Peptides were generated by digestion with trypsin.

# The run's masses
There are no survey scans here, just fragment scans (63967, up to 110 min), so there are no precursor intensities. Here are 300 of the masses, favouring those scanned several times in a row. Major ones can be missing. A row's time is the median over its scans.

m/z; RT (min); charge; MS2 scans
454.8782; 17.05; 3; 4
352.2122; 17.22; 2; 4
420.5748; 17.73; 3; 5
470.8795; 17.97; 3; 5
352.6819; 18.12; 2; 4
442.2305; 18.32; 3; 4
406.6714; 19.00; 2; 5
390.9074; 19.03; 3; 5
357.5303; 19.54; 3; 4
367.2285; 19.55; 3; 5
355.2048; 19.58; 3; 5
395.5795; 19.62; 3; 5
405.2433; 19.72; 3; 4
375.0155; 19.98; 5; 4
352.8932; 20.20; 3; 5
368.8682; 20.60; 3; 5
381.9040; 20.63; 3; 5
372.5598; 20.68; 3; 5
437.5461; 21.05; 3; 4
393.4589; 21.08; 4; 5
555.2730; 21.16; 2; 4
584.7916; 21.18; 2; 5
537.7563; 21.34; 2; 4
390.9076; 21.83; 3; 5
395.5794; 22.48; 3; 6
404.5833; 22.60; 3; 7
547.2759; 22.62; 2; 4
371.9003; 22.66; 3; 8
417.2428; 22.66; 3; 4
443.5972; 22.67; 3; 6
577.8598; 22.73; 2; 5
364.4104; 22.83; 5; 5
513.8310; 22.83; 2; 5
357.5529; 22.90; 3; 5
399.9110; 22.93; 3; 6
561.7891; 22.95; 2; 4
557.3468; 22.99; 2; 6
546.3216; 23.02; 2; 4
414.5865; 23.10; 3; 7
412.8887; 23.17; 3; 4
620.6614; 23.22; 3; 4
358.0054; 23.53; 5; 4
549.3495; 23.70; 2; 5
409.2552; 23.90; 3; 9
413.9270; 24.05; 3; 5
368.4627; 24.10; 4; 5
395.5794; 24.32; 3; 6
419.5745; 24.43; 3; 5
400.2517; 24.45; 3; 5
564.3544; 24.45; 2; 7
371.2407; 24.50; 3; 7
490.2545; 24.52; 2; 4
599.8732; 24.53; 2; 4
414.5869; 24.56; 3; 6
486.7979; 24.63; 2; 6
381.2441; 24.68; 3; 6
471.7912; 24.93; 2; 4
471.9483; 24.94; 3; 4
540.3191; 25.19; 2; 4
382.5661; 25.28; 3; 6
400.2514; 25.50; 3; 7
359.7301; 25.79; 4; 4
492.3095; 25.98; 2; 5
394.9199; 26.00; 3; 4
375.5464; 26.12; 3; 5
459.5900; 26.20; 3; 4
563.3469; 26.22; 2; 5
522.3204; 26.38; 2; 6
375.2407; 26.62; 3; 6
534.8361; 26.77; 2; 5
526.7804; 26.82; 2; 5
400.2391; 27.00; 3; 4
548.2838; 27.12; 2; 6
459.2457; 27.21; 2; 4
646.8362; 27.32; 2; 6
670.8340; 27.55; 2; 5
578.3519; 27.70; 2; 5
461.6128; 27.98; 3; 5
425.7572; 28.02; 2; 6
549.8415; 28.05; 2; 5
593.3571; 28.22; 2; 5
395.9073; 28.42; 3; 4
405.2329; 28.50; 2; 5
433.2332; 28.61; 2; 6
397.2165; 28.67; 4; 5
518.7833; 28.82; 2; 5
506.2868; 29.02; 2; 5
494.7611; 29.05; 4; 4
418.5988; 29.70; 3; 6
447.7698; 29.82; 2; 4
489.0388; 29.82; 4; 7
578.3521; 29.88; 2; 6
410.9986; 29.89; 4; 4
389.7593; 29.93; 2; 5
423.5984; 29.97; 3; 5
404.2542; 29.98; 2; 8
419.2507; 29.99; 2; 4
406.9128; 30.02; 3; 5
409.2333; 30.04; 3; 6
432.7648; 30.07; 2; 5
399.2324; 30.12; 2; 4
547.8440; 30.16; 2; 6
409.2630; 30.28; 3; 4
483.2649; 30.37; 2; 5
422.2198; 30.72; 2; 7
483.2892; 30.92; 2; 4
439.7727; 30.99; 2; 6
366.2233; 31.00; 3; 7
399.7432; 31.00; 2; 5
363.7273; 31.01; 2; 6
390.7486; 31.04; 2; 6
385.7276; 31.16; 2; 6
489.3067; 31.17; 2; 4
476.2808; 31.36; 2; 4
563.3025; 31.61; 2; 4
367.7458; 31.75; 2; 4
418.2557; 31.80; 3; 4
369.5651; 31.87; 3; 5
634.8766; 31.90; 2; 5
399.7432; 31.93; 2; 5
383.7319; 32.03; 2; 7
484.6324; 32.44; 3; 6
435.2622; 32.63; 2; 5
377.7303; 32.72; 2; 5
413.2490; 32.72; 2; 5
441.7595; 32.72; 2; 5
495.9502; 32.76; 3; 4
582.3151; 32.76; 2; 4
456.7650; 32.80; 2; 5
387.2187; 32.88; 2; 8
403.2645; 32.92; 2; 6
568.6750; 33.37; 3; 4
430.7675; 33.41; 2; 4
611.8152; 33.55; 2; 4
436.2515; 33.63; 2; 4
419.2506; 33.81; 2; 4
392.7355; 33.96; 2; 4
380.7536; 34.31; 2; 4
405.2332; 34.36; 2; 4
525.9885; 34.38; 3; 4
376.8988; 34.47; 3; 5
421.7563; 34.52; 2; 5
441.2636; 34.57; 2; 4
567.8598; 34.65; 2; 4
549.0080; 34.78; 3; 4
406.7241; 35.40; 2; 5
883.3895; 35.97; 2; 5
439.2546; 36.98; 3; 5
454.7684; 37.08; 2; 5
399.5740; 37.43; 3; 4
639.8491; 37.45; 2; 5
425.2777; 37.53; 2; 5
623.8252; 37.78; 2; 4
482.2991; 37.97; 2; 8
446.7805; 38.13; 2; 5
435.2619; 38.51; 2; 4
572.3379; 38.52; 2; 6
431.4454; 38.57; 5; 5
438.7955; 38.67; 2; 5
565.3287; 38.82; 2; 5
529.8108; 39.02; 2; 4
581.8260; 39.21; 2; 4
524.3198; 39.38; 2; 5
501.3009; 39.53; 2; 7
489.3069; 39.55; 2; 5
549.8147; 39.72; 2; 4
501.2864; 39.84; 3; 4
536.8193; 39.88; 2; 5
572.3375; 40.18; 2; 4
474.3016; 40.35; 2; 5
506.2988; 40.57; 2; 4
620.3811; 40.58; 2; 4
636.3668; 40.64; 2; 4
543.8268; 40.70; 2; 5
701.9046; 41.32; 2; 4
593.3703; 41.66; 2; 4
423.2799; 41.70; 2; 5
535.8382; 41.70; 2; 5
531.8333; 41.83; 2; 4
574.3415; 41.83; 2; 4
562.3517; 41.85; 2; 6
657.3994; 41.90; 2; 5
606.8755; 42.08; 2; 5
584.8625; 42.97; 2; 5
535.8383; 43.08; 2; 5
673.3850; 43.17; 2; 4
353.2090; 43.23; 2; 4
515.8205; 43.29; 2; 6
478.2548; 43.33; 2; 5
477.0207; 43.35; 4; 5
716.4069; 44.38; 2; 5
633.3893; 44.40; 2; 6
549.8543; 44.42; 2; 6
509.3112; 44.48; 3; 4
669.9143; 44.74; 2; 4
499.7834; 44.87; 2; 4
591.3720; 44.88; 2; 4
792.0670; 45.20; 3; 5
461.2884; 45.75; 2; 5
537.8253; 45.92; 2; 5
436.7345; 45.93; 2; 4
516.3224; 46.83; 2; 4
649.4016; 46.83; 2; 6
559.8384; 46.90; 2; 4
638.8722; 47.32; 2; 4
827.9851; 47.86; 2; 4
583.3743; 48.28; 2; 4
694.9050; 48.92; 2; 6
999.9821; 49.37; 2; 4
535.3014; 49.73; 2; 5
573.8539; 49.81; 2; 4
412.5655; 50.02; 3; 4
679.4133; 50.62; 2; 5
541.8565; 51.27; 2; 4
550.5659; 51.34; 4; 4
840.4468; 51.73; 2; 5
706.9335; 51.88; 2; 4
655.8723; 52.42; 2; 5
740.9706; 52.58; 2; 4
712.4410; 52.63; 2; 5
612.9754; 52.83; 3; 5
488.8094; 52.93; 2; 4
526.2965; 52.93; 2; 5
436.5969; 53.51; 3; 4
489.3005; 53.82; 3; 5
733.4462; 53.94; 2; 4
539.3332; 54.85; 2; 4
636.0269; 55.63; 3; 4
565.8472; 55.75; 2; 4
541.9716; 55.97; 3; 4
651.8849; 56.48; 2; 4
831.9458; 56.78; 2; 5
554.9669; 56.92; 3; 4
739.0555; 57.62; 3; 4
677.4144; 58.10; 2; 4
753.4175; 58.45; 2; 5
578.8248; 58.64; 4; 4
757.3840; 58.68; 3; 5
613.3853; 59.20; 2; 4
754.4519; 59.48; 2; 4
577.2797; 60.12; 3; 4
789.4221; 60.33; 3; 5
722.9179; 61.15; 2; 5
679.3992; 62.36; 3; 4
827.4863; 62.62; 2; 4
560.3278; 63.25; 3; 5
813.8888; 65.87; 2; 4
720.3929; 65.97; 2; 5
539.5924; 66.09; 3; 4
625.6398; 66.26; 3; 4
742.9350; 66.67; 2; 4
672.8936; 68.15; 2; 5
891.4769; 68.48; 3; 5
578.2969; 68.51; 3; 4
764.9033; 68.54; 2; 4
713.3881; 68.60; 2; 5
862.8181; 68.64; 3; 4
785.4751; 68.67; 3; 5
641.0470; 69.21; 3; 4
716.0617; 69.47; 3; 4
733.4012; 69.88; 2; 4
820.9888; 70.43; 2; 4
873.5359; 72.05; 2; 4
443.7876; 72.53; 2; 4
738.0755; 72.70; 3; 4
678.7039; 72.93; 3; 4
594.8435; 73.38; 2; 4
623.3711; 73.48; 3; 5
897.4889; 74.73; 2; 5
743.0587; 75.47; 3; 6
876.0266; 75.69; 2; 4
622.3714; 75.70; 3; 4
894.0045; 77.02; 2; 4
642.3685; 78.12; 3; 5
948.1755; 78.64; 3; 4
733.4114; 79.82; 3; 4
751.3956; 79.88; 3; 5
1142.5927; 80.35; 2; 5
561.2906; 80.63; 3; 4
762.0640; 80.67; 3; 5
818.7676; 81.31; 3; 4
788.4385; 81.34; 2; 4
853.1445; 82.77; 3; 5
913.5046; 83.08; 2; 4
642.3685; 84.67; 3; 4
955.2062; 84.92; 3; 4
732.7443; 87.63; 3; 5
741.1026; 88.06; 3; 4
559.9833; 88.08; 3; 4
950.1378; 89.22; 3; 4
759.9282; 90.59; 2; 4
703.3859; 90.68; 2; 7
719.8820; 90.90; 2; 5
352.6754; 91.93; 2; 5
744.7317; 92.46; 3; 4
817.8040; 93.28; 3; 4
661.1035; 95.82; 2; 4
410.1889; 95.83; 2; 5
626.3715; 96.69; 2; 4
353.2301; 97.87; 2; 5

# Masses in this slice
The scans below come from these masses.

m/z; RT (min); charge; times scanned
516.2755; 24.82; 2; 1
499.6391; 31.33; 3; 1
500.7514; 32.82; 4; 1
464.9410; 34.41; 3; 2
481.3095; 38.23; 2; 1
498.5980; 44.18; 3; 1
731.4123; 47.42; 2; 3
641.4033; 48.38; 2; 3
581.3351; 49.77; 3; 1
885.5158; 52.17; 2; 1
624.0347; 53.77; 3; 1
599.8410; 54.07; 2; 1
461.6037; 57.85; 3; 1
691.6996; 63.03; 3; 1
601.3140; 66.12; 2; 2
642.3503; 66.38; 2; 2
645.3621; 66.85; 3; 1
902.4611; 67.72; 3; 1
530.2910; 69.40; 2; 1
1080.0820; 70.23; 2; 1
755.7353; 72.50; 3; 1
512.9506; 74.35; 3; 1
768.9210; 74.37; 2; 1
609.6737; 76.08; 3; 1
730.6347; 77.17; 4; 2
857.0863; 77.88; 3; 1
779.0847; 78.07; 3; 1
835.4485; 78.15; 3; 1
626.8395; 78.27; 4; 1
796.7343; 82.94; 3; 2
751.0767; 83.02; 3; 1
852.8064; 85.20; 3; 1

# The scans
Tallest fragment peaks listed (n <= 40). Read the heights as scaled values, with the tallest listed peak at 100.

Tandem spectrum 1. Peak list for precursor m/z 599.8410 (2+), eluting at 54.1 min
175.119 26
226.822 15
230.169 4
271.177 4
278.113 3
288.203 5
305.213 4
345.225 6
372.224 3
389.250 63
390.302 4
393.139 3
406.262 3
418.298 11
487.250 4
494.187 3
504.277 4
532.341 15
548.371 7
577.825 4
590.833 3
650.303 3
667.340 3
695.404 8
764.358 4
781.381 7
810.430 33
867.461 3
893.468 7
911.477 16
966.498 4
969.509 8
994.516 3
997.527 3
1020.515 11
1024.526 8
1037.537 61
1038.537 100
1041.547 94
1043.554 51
Peptide call: (+304.21)-LNYDTIR
Estimated confidence: possible
Close rivals: (+304.21)-INYDTIR, possible
Ions assigned (top candidate):
175.12  y1
288.20  y2
389.25  y3
504.28  y4
667.34  y5
781.38  y6
418.30  b1
532.34  b2
695.40  b3
810.43  b4
911.48  b5
271.18  y2-17
372.22  y3-17
487.25  y4-17
764.36  y6-17
893.47  b5-18
390.30  a1
590.83  p-18^2+
393.14  internal NYD
494.19  internal NYDT
305.21  whole tag

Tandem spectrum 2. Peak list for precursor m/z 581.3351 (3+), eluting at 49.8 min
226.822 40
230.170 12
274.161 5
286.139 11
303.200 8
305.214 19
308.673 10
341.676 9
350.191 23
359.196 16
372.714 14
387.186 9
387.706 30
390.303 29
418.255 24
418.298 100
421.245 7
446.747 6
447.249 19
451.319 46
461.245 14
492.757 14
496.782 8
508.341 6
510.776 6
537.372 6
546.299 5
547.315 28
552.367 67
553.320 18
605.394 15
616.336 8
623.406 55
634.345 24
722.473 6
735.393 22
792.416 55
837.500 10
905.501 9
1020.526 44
Peptide call: (+304.21)-NQSTGIDVATK(+304.21)
Estimated confidence: confident
Close rivals: -
Ions assigned:
451.32  y1
552.37  y2
623.41  y3
722.47  y4
837.50  y5
547.32  b2
634.35  b3
735.39  b4
792.42  b5
905.50  b6
1020.53  b7
605.39  y3-18
303.20  y3-18^2+
616.34  b3-18
286.14  internal GID
387.19  internal TGID
305.21  whole tag

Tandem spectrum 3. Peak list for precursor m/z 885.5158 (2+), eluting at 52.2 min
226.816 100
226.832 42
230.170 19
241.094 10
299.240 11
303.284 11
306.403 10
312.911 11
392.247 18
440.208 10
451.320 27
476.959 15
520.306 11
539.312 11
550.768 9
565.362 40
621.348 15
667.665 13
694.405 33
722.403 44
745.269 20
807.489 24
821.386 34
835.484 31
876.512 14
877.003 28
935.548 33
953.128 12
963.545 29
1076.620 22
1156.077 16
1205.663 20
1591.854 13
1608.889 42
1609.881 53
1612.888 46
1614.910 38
Peptide call: (+304.21)-SQTTIQIENK(+304.21)
Estimated confidence: confident
Close rivals: -
Ions assigned:
451.32  y1
565.36  y2
694.41  y3
807.49  y4
935.55  y5
392.25  b1
520.31  b2
621.35  b3
722.40  b4
835.48  b5
963.55  b6
1076.62  b7
1205.66  b8
876.51  p-18^2+
877.00  p-17^2+

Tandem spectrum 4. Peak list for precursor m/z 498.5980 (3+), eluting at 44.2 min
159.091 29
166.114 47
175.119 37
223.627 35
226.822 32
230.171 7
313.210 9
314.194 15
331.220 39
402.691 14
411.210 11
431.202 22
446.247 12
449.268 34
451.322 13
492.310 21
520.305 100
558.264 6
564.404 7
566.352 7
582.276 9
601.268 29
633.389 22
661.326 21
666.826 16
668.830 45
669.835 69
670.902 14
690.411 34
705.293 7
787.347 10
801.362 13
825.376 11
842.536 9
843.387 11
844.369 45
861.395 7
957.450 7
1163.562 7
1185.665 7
Peptide call: (+304.21)-GSAIGWGDDRR
Estimated confidence: confident
Close rivals: -
Ions assigned:
175.12  y1
331.22  y2
166.11  y2^2+
446.25  y3
223.63  y3^2+
402.69  y6^2+
861.40  y7
431.20  y7^2+
449.27  b2
520.31  b3
633.39  b4
690.41  b5
1163.56  b9
313.21  y2-18
314.19  y2-17
601.27  y5-17
787.35  y6-17
843.39  y7-18
844.37  y7-17
957.45  y8-17
558.26  y10-17^2+
492.31  a3
159.09  W immonium

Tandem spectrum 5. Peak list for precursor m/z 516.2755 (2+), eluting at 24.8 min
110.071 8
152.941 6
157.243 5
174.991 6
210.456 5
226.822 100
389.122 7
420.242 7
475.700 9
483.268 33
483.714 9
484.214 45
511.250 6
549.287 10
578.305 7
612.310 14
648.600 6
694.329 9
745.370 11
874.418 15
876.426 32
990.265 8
Peptide call: none found

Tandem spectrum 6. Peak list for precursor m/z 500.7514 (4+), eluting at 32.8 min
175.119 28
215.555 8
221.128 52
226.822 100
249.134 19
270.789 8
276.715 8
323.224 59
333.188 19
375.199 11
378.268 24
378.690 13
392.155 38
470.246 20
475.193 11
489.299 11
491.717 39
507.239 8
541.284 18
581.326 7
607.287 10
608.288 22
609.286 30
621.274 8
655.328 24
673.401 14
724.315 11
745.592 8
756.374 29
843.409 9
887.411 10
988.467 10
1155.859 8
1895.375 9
Peptide call: (+304.21)-TFTTQETMTNAHSAR
Estimated confidence: confident
Close rivals: -
Ions assigned:
175.12  y1
333.19  y3
470.25  y4
541.28  y5
655.33  y6
756.37  y7
378.69  y7^2+
887.41  y8
988.47  y9
378.27  a1

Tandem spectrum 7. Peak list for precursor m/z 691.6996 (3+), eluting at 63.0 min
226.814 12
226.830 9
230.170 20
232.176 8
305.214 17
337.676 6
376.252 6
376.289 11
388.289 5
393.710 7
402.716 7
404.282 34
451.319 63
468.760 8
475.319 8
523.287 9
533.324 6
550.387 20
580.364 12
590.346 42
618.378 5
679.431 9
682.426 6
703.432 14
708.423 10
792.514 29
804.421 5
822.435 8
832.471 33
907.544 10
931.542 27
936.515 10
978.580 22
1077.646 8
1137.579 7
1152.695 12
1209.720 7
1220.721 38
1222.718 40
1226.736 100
Peptide call: (+304.21)-MSPTTVTDPMQQ(+0.98)K(+304.21)
Estimated confidence: probable
Close rivals: -
Ions assigned:
451.32  y1
580.36  y2
708.42  y3
936.52  y5
468.76  y5^2+
523.29  b2
822.44  b5
1137.58  b8
804.42  b5-18
305.21  whole tag

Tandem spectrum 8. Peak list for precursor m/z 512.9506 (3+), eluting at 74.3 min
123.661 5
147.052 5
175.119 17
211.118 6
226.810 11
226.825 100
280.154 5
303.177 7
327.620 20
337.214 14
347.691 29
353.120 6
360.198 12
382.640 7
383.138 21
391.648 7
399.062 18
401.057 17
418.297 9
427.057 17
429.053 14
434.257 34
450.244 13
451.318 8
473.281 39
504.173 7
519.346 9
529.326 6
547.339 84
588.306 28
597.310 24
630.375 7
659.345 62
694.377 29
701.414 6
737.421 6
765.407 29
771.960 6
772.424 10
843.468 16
Peptide call: (+304.21)-EIM(+15.99)ALADLANR
Estimated confidence: confident
Close rivals: -
Ions assigned:
175.12  y1
360.20  y3
473.28  y4
588.31  y5
659.35  y6
772.42  y7
843.47  y8
434.26  b1
547.34  b2
694.38  b3
765.41  b4
529.33  b2-18
630.38  b3-64
701.41  b4-64
519.35  a2
737.42  a4

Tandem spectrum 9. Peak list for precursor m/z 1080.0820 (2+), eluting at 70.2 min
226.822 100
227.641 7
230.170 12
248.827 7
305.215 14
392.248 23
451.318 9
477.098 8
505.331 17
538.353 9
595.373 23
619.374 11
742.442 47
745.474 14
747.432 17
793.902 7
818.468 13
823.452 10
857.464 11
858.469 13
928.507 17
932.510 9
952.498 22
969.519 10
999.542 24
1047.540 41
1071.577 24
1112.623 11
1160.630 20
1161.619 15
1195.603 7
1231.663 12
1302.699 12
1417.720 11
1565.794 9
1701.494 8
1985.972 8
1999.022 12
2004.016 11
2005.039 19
Peptide call: (+304.21)-SLNQANDIAADFGSK(+304.21)
Estimated confidence: confident
Close rivals: -
Ions assigned:
451.32  y1
538.35  y2
595.37  y3
742.44  y4
857.46  y5
928.51  y6
999.54  y7
1112.62  y8
392.25  b1
505.33  b2
619.37  b3
747.43  b4
818.47  b5
932.51  b6
1047.54  b7
1160.63  b8
1231.66  b9
1302.70  b10
1417.72  b11
1071.58  p-17^2+
305.22  whole tag

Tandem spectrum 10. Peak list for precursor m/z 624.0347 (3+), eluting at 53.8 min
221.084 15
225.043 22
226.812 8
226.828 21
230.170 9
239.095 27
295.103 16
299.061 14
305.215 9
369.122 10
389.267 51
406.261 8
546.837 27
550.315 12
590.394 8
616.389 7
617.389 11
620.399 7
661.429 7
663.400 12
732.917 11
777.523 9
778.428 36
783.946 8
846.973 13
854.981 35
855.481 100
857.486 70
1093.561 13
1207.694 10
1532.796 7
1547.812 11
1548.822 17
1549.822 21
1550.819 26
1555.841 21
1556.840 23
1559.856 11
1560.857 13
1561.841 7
Peptide call: (+304.21)-TSGIDVTDVAK(+304.21)R
Estimated confidence: probable
Close rivals: -
Ions assigned:
777.52  y4
389.27  y4^2+
546.84  y7^2+
1207.69  y8
732.92  y11^2+
406.26  b1
550.32  b3
663.40  b4
778.43  b5
1093.56  b8
590.39  y2-17
661.43  y3-17
305.22  whole tag

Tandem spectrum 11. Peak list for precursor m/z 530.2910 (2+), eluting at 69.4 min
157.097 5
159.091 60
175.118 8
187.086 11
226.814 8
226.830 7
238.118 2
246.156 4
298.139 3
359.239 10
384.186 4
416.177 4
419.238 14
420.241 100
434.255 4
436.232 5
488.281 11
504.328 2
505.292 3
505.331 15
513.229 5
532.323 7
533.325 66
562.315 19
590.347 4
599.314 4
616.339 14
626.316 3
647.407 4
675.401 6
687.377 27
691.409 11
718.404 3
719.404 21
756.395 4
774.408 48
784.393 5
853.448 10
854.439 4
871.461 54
Peptide call: unidentified
A peptide near this m/z would explain some peaks: (+304.21)-DIWPSAQEIAR [z=3] - y1 175.12, y2 246.16, y3 359.24, y4 488.28, b2 533.33, y5 616.34, y6 687.38, b3 719.40, y7 774.41, y8 871.46

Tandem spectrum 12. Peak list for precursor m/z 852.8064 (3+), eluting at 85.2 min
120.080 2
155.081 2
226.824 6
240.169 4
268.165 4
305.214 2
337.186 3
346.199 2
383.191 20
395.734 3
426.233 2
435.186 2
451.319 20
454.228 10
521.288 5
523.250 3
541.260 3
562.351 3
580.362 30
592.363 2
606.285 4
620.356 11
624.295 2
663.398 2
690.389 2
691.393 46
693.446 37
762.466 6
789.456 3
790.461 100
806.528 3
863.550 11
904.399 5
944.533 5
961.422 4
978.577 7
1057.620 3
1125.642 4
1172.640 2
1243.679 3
Peptide call: (+304.21)-SEVAVPGIDASTFDGIIQ(+0.98)K(+304.21)
Estimated confidence: confident
Close rivals: -
Ions assigned:
451.32  y1
580.36  y2
693.45  y3
806.53  y4
863.55  y5
978.58  y6
1125.64  y7
521.29  b2
620.36  b3
691.39  b4
790.46  b5
944.53  b7
1057.62  b8
1172.64  b9
1243.68  b10
562.35  y2-18
592.36  a3
663.40  a4
762.47  a5
155.08  internal PG
268.17  internal AVP
383.19  internal PGID
454.23  internal PGIDA
541.26  internal PGIDAS
120.08  F immonium
305.21  whole tag

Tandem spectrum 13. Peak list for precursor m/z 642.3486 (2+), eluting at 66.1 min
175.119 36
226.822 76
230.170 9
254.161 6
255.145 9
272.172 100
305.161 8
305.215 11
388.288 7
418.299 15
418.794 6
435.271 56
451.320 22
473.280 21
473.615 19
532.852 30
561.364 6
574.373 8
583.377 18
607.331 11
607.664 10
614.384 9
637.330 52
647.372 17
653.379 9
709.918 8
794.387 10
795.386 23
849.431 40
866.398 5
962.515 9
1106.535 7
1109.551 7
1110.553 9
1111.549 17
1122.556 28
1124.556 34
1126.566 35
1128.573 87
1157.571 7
Peptide call: (+304.21)-LNDSN(+0.98)LFR
Estimated confidence: confident
Close rivals: -
Ions assigned:
175.12  y1
435.27  y3
637.33  y5
866.40  y7
418.30  b1
647.37  b3
849.43  b5
962.52  b6
305.16  y2-17
305.22  whole tag

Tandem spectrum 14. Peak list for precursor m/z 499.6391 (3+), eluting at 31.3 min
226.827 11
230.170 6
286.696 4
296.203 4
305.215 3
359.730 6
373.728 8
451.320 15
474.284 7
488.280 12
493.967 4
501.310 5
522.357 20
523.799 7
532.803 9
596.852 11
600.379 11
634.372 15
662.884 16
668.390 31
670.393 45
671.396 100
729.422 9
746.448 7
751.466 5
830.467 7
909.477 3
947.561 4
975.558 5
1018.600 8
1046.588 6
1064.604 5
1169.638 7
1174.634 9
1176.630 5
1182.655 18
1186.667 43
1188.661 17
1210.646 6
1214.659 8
Peptide call: (+304.21)-RGVETQAK(+304.21)
Estimated confidence: probable
Close rivals: -
Ions assigned:
451.32  y1
522.36  y2
751.47  y4
746.45  b4
373.73  b4^2+
975.56  b6
488.28  b6^2+
1046.59  b7
523.80  b7^2+
501.31  b2-17
600.38  b3-17
729.42  b4-17
830.47  b5-17
947.56  a6
1018.60  a7
493.97  p-17^3+
305.22  whole tag

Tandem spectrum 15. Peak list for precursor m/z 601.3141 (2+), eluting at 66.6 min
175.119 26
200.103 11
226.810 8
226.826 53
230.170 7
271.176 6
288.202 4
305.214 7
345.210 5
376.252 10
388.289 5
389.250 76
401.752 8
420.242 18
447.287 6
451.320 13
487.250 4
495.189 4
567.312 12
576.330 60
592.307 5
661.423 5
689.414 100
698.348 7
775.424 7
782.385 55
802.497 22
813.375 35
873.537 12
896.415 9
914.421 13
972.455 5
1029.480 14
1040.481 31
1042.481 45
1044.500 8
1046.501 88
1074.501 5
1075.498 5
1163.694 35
Peptide call: (+304.21)-DFMDTLR
Estimated confidence: confident
Close rivals: -
Ions assigned:
175.12  y1
288.20  y2
389.25  y3
782.39  y6
420.24  b1
567.31  b2
698.35  b3
813.38  b4
914.42  b5
271.18  y2-17
487.25  y4-17
896.42  b5-18
592.31  p-18^2+
495.19  internal FMDT
305.21  whole tag

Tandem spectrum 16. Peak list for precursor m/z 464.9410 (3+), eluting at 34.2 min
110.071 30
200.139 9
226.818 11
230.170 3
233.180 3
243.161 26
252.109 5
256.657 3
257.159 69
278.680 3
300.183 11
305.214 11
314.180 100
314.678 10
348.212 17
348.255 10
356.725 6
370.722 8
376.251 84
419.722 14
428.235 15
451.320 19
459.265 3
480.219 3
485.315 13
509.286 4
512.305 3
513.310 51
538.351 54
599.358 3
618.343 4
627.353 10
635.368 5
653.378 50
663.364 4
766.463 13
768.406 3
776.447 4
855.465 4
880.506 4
Peptide call: (+304.21)-AHNLDSK(+304.21)
Estimated confidence: confident
Close rivals: -
Ions assigned:
451.32  y1
538.35  y2
653.38  y3
766.46  y4
880.51  y5
509.29  y6^2+
376.25  b1
513.31  b2
257.16  b2^2+
627.35  b3
314.18  b3^2+
370.72  b4^2+
855.47  b5
428.24  b5^2+
635.37  y3-18
419.72  b5-17^2+
348.26  a1
485.32  a2
599.36  a3
459.27  p-17^3+
252.11  internal HN
480.22  internal HNLD
110.07  H immonium
305.21  whole tag

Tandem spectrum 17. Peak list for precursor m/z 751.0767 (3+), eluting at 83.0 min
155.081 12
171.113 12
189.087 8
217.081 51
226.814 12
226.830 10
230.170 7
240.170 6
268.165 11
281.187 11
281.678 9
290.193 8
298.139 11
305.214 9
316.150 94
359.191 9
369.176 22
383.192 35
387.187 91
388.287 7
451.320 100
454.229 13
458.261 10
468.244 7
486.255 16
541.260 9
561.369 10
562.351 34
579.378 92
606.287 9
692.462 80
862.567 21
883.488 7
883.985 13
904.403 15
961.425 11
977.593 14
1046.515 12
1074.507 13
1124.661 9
Peptide call: SEVAVPGIDASTFDGIIQK(+304.21)
Estimated confidence: confident
Close rivals: -
Ions assigned:
451.32  y1
579.38  y2
290.19  y2^2+
692.46  y3
862.57  y5
977.59  y6
1124.66  y7
883.49  y14^2+
217.08  b2
316.15  b3
387.19  b4
486.26  b5
561.37  y2-18
562.35  y2-17
281.68  y2-17^2+
298.14  b3-18
369.18  b4-18
468.24  b5-18
189.09  a2
359.19  a4
458.26  a5
155.08  internal PG
171.11  internal VA
268.17  internal AVP
383.19  internal PGID
454.23  internal PGIDA
541.26  internal PGIDAS
305.21  whole tag
883.99  y14^2+ isotope

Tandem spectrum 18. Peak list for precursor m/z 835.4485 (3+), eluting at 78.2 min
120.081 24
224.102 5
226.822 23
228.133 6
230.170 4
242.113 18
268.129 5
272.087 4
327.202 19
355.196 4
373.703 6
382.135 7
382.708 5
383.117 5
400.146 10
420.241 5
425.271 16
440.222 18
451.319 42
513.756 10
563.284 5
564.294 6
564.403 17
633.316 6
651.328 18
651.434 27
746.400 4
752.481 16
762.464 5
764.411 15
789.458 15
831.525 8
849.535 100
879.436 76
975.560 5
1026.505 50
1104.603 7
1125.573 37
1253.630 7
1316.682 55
Peptide call: (+304.21)-DGSSIDFVQSDSLPTSLK(+304.21)
Estimated confidence: confident
Close rivals: -
Ions assigned:
451.32  y1
564.40  y2
651.43  y3
752.48  y4
849.54  y5
425.27  y5^2+
420.24  b1
564.29  b3
651.33  b4
764.41  b5
879.44  b6
1026.51  b7
1125.57  b8
1253.63  b9
831.53  y5-18
633.32  b4-18
746.40  b5-18
228.13  internal VQ
120.08  F immonium

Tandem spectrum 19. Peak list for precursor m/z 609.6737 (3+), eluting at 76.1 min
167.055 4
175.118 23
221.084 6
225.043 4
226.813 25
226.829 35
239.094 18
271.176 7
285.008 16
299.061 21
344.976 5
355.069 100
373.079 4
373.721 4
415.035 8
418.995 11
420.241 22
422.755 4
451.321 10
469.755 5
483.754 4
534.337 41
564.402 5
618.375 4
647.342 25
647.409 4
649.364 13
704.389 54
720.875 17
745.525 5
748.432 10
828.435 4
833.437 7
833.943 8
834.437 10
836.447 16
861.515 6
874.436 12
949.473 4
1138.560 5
Peptide call: (+304.21)-DFRNEIVN(+0.98)FVLR
Estimated confidence: confident
Close rivals: -
Ions assigned:
175.12  y1
534.34  y4
649.36  y5
748.43  y6
861.52  y7
704.39  y11^2+
420.24  b1
483.75  b5^2+
647.34  b8^2+
720.88  b9^2+
271.18  y2-17
949.47  b5-17

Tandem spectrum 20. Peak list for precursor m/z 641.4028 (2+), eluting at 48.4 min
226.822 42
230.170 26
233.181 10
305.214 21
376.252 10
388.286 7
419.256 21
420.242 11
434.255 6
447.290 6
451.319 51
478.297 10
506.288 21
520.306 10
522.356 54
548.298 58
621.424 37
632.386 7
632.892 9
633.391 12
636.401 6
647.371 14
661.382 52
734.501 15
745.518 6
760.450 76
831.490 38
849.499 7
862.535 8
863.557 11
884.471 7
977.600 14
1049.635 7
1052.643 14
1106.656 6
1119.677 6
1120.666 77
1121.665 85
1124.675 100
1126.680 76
Peptide call: (+304.21)-AAAELAK(+304.21)
Estimated confidence: probable
Close rivals: (+304.21)-AAAEIAK(+304.21), unlikely
Ions assigned (top candidate):
451.32  y1
522.36  y2
376.25  b1
447.29  b2
647.37  b4
760.45  b5
831.49  b6
632.89  p-17^2+
305.21  whole tag
633.39  p-17^2+ isotope

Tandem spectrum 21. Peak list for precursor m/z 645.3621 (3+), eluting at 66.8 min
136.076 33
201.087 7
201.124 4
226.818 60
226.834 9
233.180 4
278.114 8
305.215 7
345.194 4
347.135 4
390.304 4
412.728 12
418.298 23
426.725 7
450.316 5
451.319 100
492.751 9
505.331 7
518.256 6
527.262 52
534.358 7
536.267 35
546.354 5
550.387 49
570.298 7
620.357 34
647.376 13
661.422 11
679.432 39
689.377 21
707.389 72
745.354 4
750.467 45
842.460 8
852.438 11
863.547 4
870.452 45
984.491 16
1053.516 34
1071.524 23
Peptide call: (+304.21)-ISDSYNSLAEVK(+304.21)
Estimated confidence: confident
Close rivals: -
Ions assigned:
451.32  y1
550.39  y2
679.43  y3
750.47  y4
863.55  y5
418.30  b1
505.33  b2
620.36  b3
707.39  b4
870.45  b5
984.49  b6
1071.52  b7
661.42  y3-18
689.38  b4-18
852.44  b5-18
1053.52  b7-18
390.30  a1
842.46  a5
201.09  internal AE
201.12  internal SL
278.11  internal YN
136.08  Y immonium
305.22  whole tag

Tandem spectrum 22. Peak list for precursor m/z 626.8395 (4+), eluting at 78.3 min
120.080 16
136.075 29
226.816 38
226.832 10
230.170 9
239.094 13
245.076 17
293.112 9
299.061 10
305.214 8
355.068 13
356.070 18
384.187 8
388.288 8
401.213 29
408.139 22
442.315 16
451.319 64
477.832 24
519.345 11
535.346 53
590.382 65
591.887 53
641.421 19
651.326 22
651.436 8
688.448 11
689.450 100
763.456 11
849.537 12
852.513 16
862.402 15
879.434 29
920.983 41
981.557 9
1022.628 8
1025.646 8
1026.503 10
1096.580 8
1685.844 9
Same neutral mass as scan 18, in a different charge state and at about the same time. Shared peaks include that scan's b4, b6, b7, y1, y3 and y5.
Peptide call: (+304.21)-DGSSIDFVQSDSLPTSLK(+304.21)
Estimated confidence: probable
Close rivals: -
Ions assigned:
451.32  y1
651.44  y3
849.54  y5
651.33  b4
879.43  b6
1026.50  b7
120.08  F immonium
305.21  whole tag
Probable second peptide in the scan: (+304.21)-TLAVYEDEVLDAK(+304.21)K(+304.21) [z=4] - b2 519.35, b3 590.38, b4 689.45, b5 852.51, b6 981.56, b7 1096.58

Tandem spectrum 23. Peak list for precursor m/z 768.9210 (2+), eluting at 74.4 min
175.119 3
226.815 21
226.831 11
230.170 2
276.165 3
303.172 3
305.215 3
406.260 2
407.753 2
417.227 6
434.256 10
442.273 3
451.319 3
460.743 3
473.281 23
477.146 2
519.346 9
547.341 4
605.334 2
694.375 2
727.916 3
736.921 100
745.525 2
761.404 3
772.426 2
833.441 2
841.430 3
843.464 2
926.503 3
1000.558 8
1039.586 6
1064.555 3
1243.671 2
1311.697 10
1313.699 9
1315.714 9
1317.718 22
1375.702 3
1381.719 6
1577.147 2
Same neutral mass as scan 8, at another charge and at about the same time. Shared peaks include that scan's b1, b2, b3, y1, y4, y7 and y8.
Peptide call: (+304.21)-EIM(+15.99)ALADLANR
Estimated confidence: confident
Close rivals: -
Ions assigned:
175.12  y1
473.28  y4
772.43  y7
843.46  y8
434.26  b1
547.34  b2
694.38  b3
1064.56  b7
926.50  y9-64
1039.59  y10-64
1000.56  b7-64
406.26  a1
519.35  a2
736.92  p-64^2+
305.22  whole tag

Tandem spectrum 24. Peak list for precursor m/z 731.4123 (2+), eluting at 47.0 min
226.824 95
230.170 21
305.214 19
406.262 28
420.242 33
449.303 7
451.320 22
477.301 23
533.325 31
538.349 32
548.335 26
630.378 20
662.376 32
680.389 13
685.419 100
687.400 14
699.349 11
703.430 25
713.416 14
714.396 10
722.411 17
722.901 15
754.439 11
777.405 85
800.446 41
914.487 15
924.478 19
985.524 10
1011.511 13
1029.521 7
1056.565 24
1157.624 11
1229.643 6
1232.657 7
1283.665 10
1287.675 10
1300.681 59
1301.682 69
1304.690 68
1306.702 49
Peptide call: (+304.21)-TAANN(+0.98)FSK(+304.21)
Estimated confidence: confident
Close rivals: -
Ions assigned:
451.32  y1
538.35  y2
685.42  y3
800.45  y4
914.49  y5
985.52  y6
1056.57  y7
406.26  b1
477.30  b2
548.34  b3
662.38  b4
777.41  b5
924.48  b6
1011.51  b7
449.30  a2
722.41  p-18^2+
722.90  p-17^2+
305.21  whole tag

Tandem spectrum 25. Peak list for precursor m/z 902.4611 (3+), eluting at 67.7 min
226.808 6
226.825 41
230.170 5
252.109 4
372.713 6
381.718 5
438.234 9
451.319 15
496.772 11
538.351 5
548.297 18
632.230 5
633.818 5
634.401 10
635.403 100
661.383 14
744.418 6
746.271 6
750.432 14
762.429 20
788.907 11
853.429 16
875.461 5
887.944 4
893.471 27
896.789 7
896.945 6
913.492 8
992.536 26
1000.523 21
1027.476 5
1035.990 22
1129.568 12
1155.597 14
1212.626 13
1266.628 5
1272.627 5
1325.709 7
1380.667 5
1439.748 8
Peptide call: (+304.21)-GADITMVYGINHESYDPSK(+304.21)
Estimated confidence: likely
Close rivals: (+304.21)-GADLTMVYGINHESYDPSK(+304.21), unlikely
Ions assigned (top candidate):
451.32  y1
538.35  y2
635.40  y3
750.43  y4
913.49  y5
1000.52  y6
1129.57  y7
1266.63  y8
633.82  y8^2+
1380.67  y9
548.30  b3
661.38  b4
762.43  b5
893.47  b6
992.54  b7
1155.60  b8
1212.63  b9
1325.71  b10
1439.75  b11
788.91  b12^2+
853.43  b13^2+
896.95  b14^2+
1035.99  b16^2+
744.42  b5-18
875.46  b6-18
887.94  b14-18^2+
1027.48  b16-17^2+
896.79  p-17^3+
252.11  internal NH

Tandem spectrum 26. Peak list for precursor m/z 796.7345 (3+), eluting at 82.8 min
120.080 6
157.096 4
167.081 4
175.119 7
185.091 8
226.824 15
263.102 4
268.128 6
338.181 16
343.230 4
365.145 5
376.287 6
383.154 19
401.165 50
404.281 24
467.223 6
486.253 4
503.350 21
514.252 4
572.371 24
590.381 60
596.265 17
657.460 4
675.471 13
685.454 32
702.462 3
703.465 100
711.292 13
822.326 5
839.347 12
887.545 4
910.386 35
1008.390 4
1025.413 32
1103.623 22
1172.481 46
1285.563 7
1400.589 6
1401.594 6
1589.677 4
Peptide call: (+304.21)-VVSLPSTDIFDAQDEEYR
Estimated confidence: confident
Close rivals: -
Ions assigned:
175.12  y1
338.18  y2
467.22  y3
596.27  y4
711.29  y5
839.35  y6
910.39  y7
1025.41  y8
1172.48  y9
1285.56  y10
1400.59  y11
404.28  b1
503.35  b2
590.38  b3
703.47  b4
887.55  b6
1103.62  b8
822.33  y6-17
1008.39  y8-17
572.37  b3-18
685.45  b4-18
376.29  a1
675.47  a4
157.10  internal PS-28
167.08  internal PS-18
185.09  internal PS
263.10  internal FD
401.17  internal PSTD
514.25  internal PSTDI
120.08  F immonium
1401.59  y11 isotope

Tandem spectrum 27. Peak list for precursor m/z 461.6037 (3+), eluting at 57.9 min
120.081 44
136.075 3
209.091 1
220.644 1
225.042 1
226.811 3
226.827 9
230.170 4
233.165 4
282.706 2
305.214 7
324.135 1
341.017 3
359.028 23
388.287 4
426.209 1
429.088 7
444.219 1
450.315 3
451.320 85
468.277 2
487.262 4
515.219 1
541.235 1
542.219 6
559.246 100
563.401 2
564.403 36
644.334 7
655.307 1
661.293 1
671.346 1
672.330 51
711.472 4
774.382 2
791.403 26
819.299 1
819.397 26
Peptide call: REGTDLFLK(+304.21)
Estimated confidence: confident
Close rivals: -
Ions assigned:
451.32  y1
564.40  y2
282.71  y2^2+
711.47  y3
444.22  b4
559.25  b5
672.33  b6
819.40  b7
426.21  b4-18
541.24  b5-18
542.22  b5-17
655.31  b6-17
644.33  a6
791.40  a7
120.08  F immonium
305.21  whole tag

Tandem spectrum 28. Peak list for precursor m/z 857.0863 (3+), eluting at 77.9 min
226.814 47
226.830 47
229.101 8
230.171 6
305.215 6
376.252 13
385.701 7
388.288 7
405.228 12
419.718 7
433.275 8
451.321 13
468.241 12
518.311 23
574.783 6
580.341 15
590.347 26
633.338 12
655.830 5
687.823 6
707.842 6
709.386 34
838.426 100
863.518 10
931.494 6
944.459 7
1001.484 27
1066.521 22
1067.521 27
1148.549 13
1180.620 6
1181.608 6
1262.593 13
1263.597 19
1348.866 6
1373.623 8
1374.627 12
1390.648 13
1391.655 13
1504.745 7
Peptide call: (+304.21)-AGFEEPMLQNFGSSHDIMVR
Estimated confidence: confident
Close rivals: -
Ions assigned:
405.23  y3
518.31  y4
633.34  y5
385.70  y6^2+
944.46  y8
1001.48  y9
1148.55  y10
574.78  y10^2+
1262.59  y11
1390.65  y12
376.25  b1
433.28  b2
580.34  b3
709.39  b4
838.43  b5
1066.52  b7
1373.62  y12-17
229.10  internal PM
305.22  whole tag
1067.52  b7 isotope
1263.60  y11 isotope
1374.63  y12-17 isotope
1391.66  y12 isotope

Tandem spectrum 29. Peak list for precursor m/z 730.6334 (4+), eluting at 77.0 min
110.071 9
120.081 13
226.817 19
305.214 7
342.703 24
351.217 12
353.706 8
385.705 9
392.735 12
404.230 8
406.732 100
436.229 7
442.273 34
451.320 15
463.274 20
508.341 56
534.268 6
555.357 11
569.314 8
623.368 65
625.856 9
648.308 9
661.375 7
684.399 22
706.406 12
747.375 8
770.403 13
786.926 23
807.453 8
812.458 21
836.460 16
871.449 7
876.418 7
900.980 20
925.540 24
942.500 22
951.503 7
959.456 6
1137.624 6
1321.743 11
Peptide call: (+304.21)-HLEQLPDLAHNVETFTM(+15.99)DGK(+304.21)
Estimated confidence: confident
Close rivals: -
Ions assigned:
451.32  y1
508.34  y2
623.37  y3
770.40  y4
385.71  y4^2+
871.45  y5
436.23  y5^2+
442.27  b1
555.36  b2
684.40  b3
342.70  b3^2+
812.46  b4
406.73  b4^2+
925.54  b5
463.27  b5^2+
1137.62  b7
569.31  b7^2+
625.86  b8^2+
1321.74  b9
661.38  b9^2+
786.93  b11^2+
836.46  b12^2+
900.98  b13^2+
951.50  b14^2+
706.41  y4-64
353.71  y4-64^2+
807.45  y5-64
404.23  y5-64^2+
942.50  b14-18^2+
534.27  internal PDLAH
648.31  internal PDLAHN
110.07  H immonium
120.08  F immonium
305.21  whole tag

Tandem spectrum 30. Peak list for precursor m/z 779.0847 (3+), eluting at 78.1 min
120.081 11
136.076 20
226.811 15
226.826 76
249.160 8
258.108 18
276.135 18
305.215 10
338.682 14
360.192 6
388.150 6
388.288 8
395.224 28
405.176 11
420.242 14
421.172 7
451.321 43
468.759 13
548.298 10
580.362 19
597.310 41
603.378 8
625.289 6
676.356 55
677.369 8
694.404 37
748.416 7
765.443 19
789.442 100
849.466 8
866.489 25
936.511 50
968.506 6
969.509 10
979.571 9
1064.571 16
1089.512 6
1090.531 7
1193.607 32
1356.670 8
Peptide call: (+304.21)-DQQLFQEYLTANEK(+304.21)
Estimated confidence: likely
Close rivals: (+304.21)-DQQIFQEYLTANEK(+304.21), unlikely
Ions assigned (top candidate):
451.32  y1
580.36  y2
694.40  y3
765.44  y4
866.49  y5
979.57  y6
420.24  b1
548.30  b2
676.36  b3
789.44  b4
936.51  b5
1064.57  b6
1193.61  b7
1356.67  b8
748.42  y4-17
849.47  y5-17
258.11  internal QE
276.14  internal FQ
405.18  internal FQE
421.17  internal QEY
120.08  F immonium
136.08  Y immonium
305.22  whole tag

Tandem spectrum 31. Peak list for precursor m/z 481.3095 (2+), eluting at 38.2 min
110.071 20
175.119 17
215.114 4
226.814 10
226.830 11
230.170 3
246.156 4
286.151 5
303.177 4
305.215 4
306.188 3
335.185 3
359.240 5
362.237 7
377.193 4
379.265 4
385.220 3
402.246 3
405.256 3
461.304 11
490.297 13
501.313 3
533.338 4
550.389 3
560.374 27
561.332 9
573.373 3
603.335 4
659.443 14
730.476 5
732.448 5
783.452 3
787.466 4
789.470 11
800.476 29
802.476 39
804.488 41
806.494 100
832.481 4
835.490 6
Peptide call: (+304.21)-GVVVAGR
Estimated confidence: confident
Close rivals: -
Ions assigned:
175.12  y1
303.18  y3
402.25  y4
501.31  y5
362.24  b1
461.30  b2
560.37  b3
659.44  b4
730.48  b5
215.11  y2-17
286.15  y3-17
385.22  y4-17
305.22  whole tag

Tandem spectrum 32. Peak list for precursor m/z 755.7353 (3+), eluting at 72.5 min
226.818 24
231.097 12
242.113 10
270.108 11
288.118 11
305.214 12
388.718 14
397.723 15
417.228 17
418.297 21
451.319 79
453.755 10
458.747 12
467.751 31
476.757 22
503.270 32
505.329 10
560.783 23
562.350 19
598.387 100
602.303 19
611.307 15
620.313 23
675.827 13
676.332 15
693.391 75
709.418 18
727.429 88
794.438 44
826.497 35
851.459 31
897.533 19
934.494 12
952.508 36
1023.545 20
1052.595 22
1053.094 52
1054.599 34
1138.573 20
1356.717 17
Peptide call: (+304.21)-LSGMTGTADTEAVEFK(+304.21)
Estimated confidence: confident
Close rivals: -
Ions assigned:
451.32  y1
598.39  y2
727.43  y3
826.50  y4
897.53  y5
418.30  b1
505.33  b2
562.35  b3
693.39  b4
794.44  b5
851.46  b6
952.51  b7
1023.55  b8
1138.57  b9
709.42  y3-18
934.49  b7-18
231.10  internal TE
270.11  internal TAD-18
288.12  internal TAD
305.21  whole tag

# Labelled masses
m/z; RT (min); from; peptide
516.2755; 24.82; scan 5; unknown
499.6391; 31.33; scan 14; (+304.21)-RGVETQAK(+304.21)
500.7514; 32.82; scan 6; (+304.21)-TFTTQETMTNAHSAR
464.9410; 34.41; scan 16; (+304.21)-AHNLDSK(+304.21)
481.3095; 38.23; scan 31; (+304.21)-GVVVAGR
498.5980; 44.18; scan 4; (+304.21)-GSAIGWGDDRR
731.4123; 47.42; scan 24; (+304.21)-TAANN(+0.98)FSK(+304.21)
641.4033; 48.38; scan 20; (+304.21)-AAAELAK(+304.21)
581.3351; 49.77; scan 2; (+304.21)-NQSTGIDVATK(+304.21)
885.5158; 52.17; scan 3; (+304.21)-SQTTIQIENK(+304.21)
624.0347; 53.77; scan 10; (+304.21)-TSGIDVTDVAK(+304.21)R
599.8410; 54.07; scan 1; (+304.21)-LNYDTIR (I or L uncertain)
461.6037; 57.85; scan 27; REGTDLFLK(+304.21)
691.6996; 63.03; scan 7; (+304.21)-MSPTTVTDPMQQ(+0.98)K(+304.21)
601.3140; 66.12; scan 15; (+304.21)-DFMDTLR
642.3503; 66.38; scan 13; (+304.21)-LNDSN(+0.98)LFR
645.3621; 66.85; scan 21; (+304.21)-ISDSYNSLAEVK(+304.21)
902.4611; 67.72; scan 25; (+304.21)-GADITMVYGINHESYDPSK(+304.21) (I or L uncertain)
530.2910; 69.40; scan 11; unknown
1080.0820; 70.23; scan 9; (+304.21)-SLNQANDIAADFGSK(+304.21)
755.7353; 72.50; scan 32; (+304.21)-LSGMTGTADTEAVEFK(+304.21)
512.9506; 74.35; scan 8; (+304.21)-EIM(+15.99)ALADLANR
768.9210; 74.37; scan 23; (+304.21)-EIM(+15.99)ALADLANR
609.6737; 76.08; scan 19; (+304.21)-DFRNEIVN(+0.98)FVLR
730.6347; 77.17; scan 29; (+304.21)-HLEQLPDLAHNVETFTM(+15.99)DGK(+304.21)
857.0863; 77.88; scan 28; (+304.21)-AGFEEPMLQNFGSSHDIMVR
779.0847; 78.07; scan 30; (+304.21)-DQQLFQEYLTANEK(+304.21) (I or L uncertain)
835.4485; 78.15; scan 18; (+304.21)-DGSSIDFVQSDSLPTSLK(+304.21)
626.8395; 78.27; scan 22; (+304.21)-DGSSIDFVQSDSLPTSLK(+304.21)
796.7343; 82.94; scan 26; (+304.21)-VVSLPSTDIFDAQDEEYR
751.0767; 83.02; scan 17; SEVAVPGIDASTFDGIIQK(+304.21)
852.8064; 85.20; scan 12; (+304.21)-SEVAVPGIDASTFDGIIQ(+0.98)K(+304.21)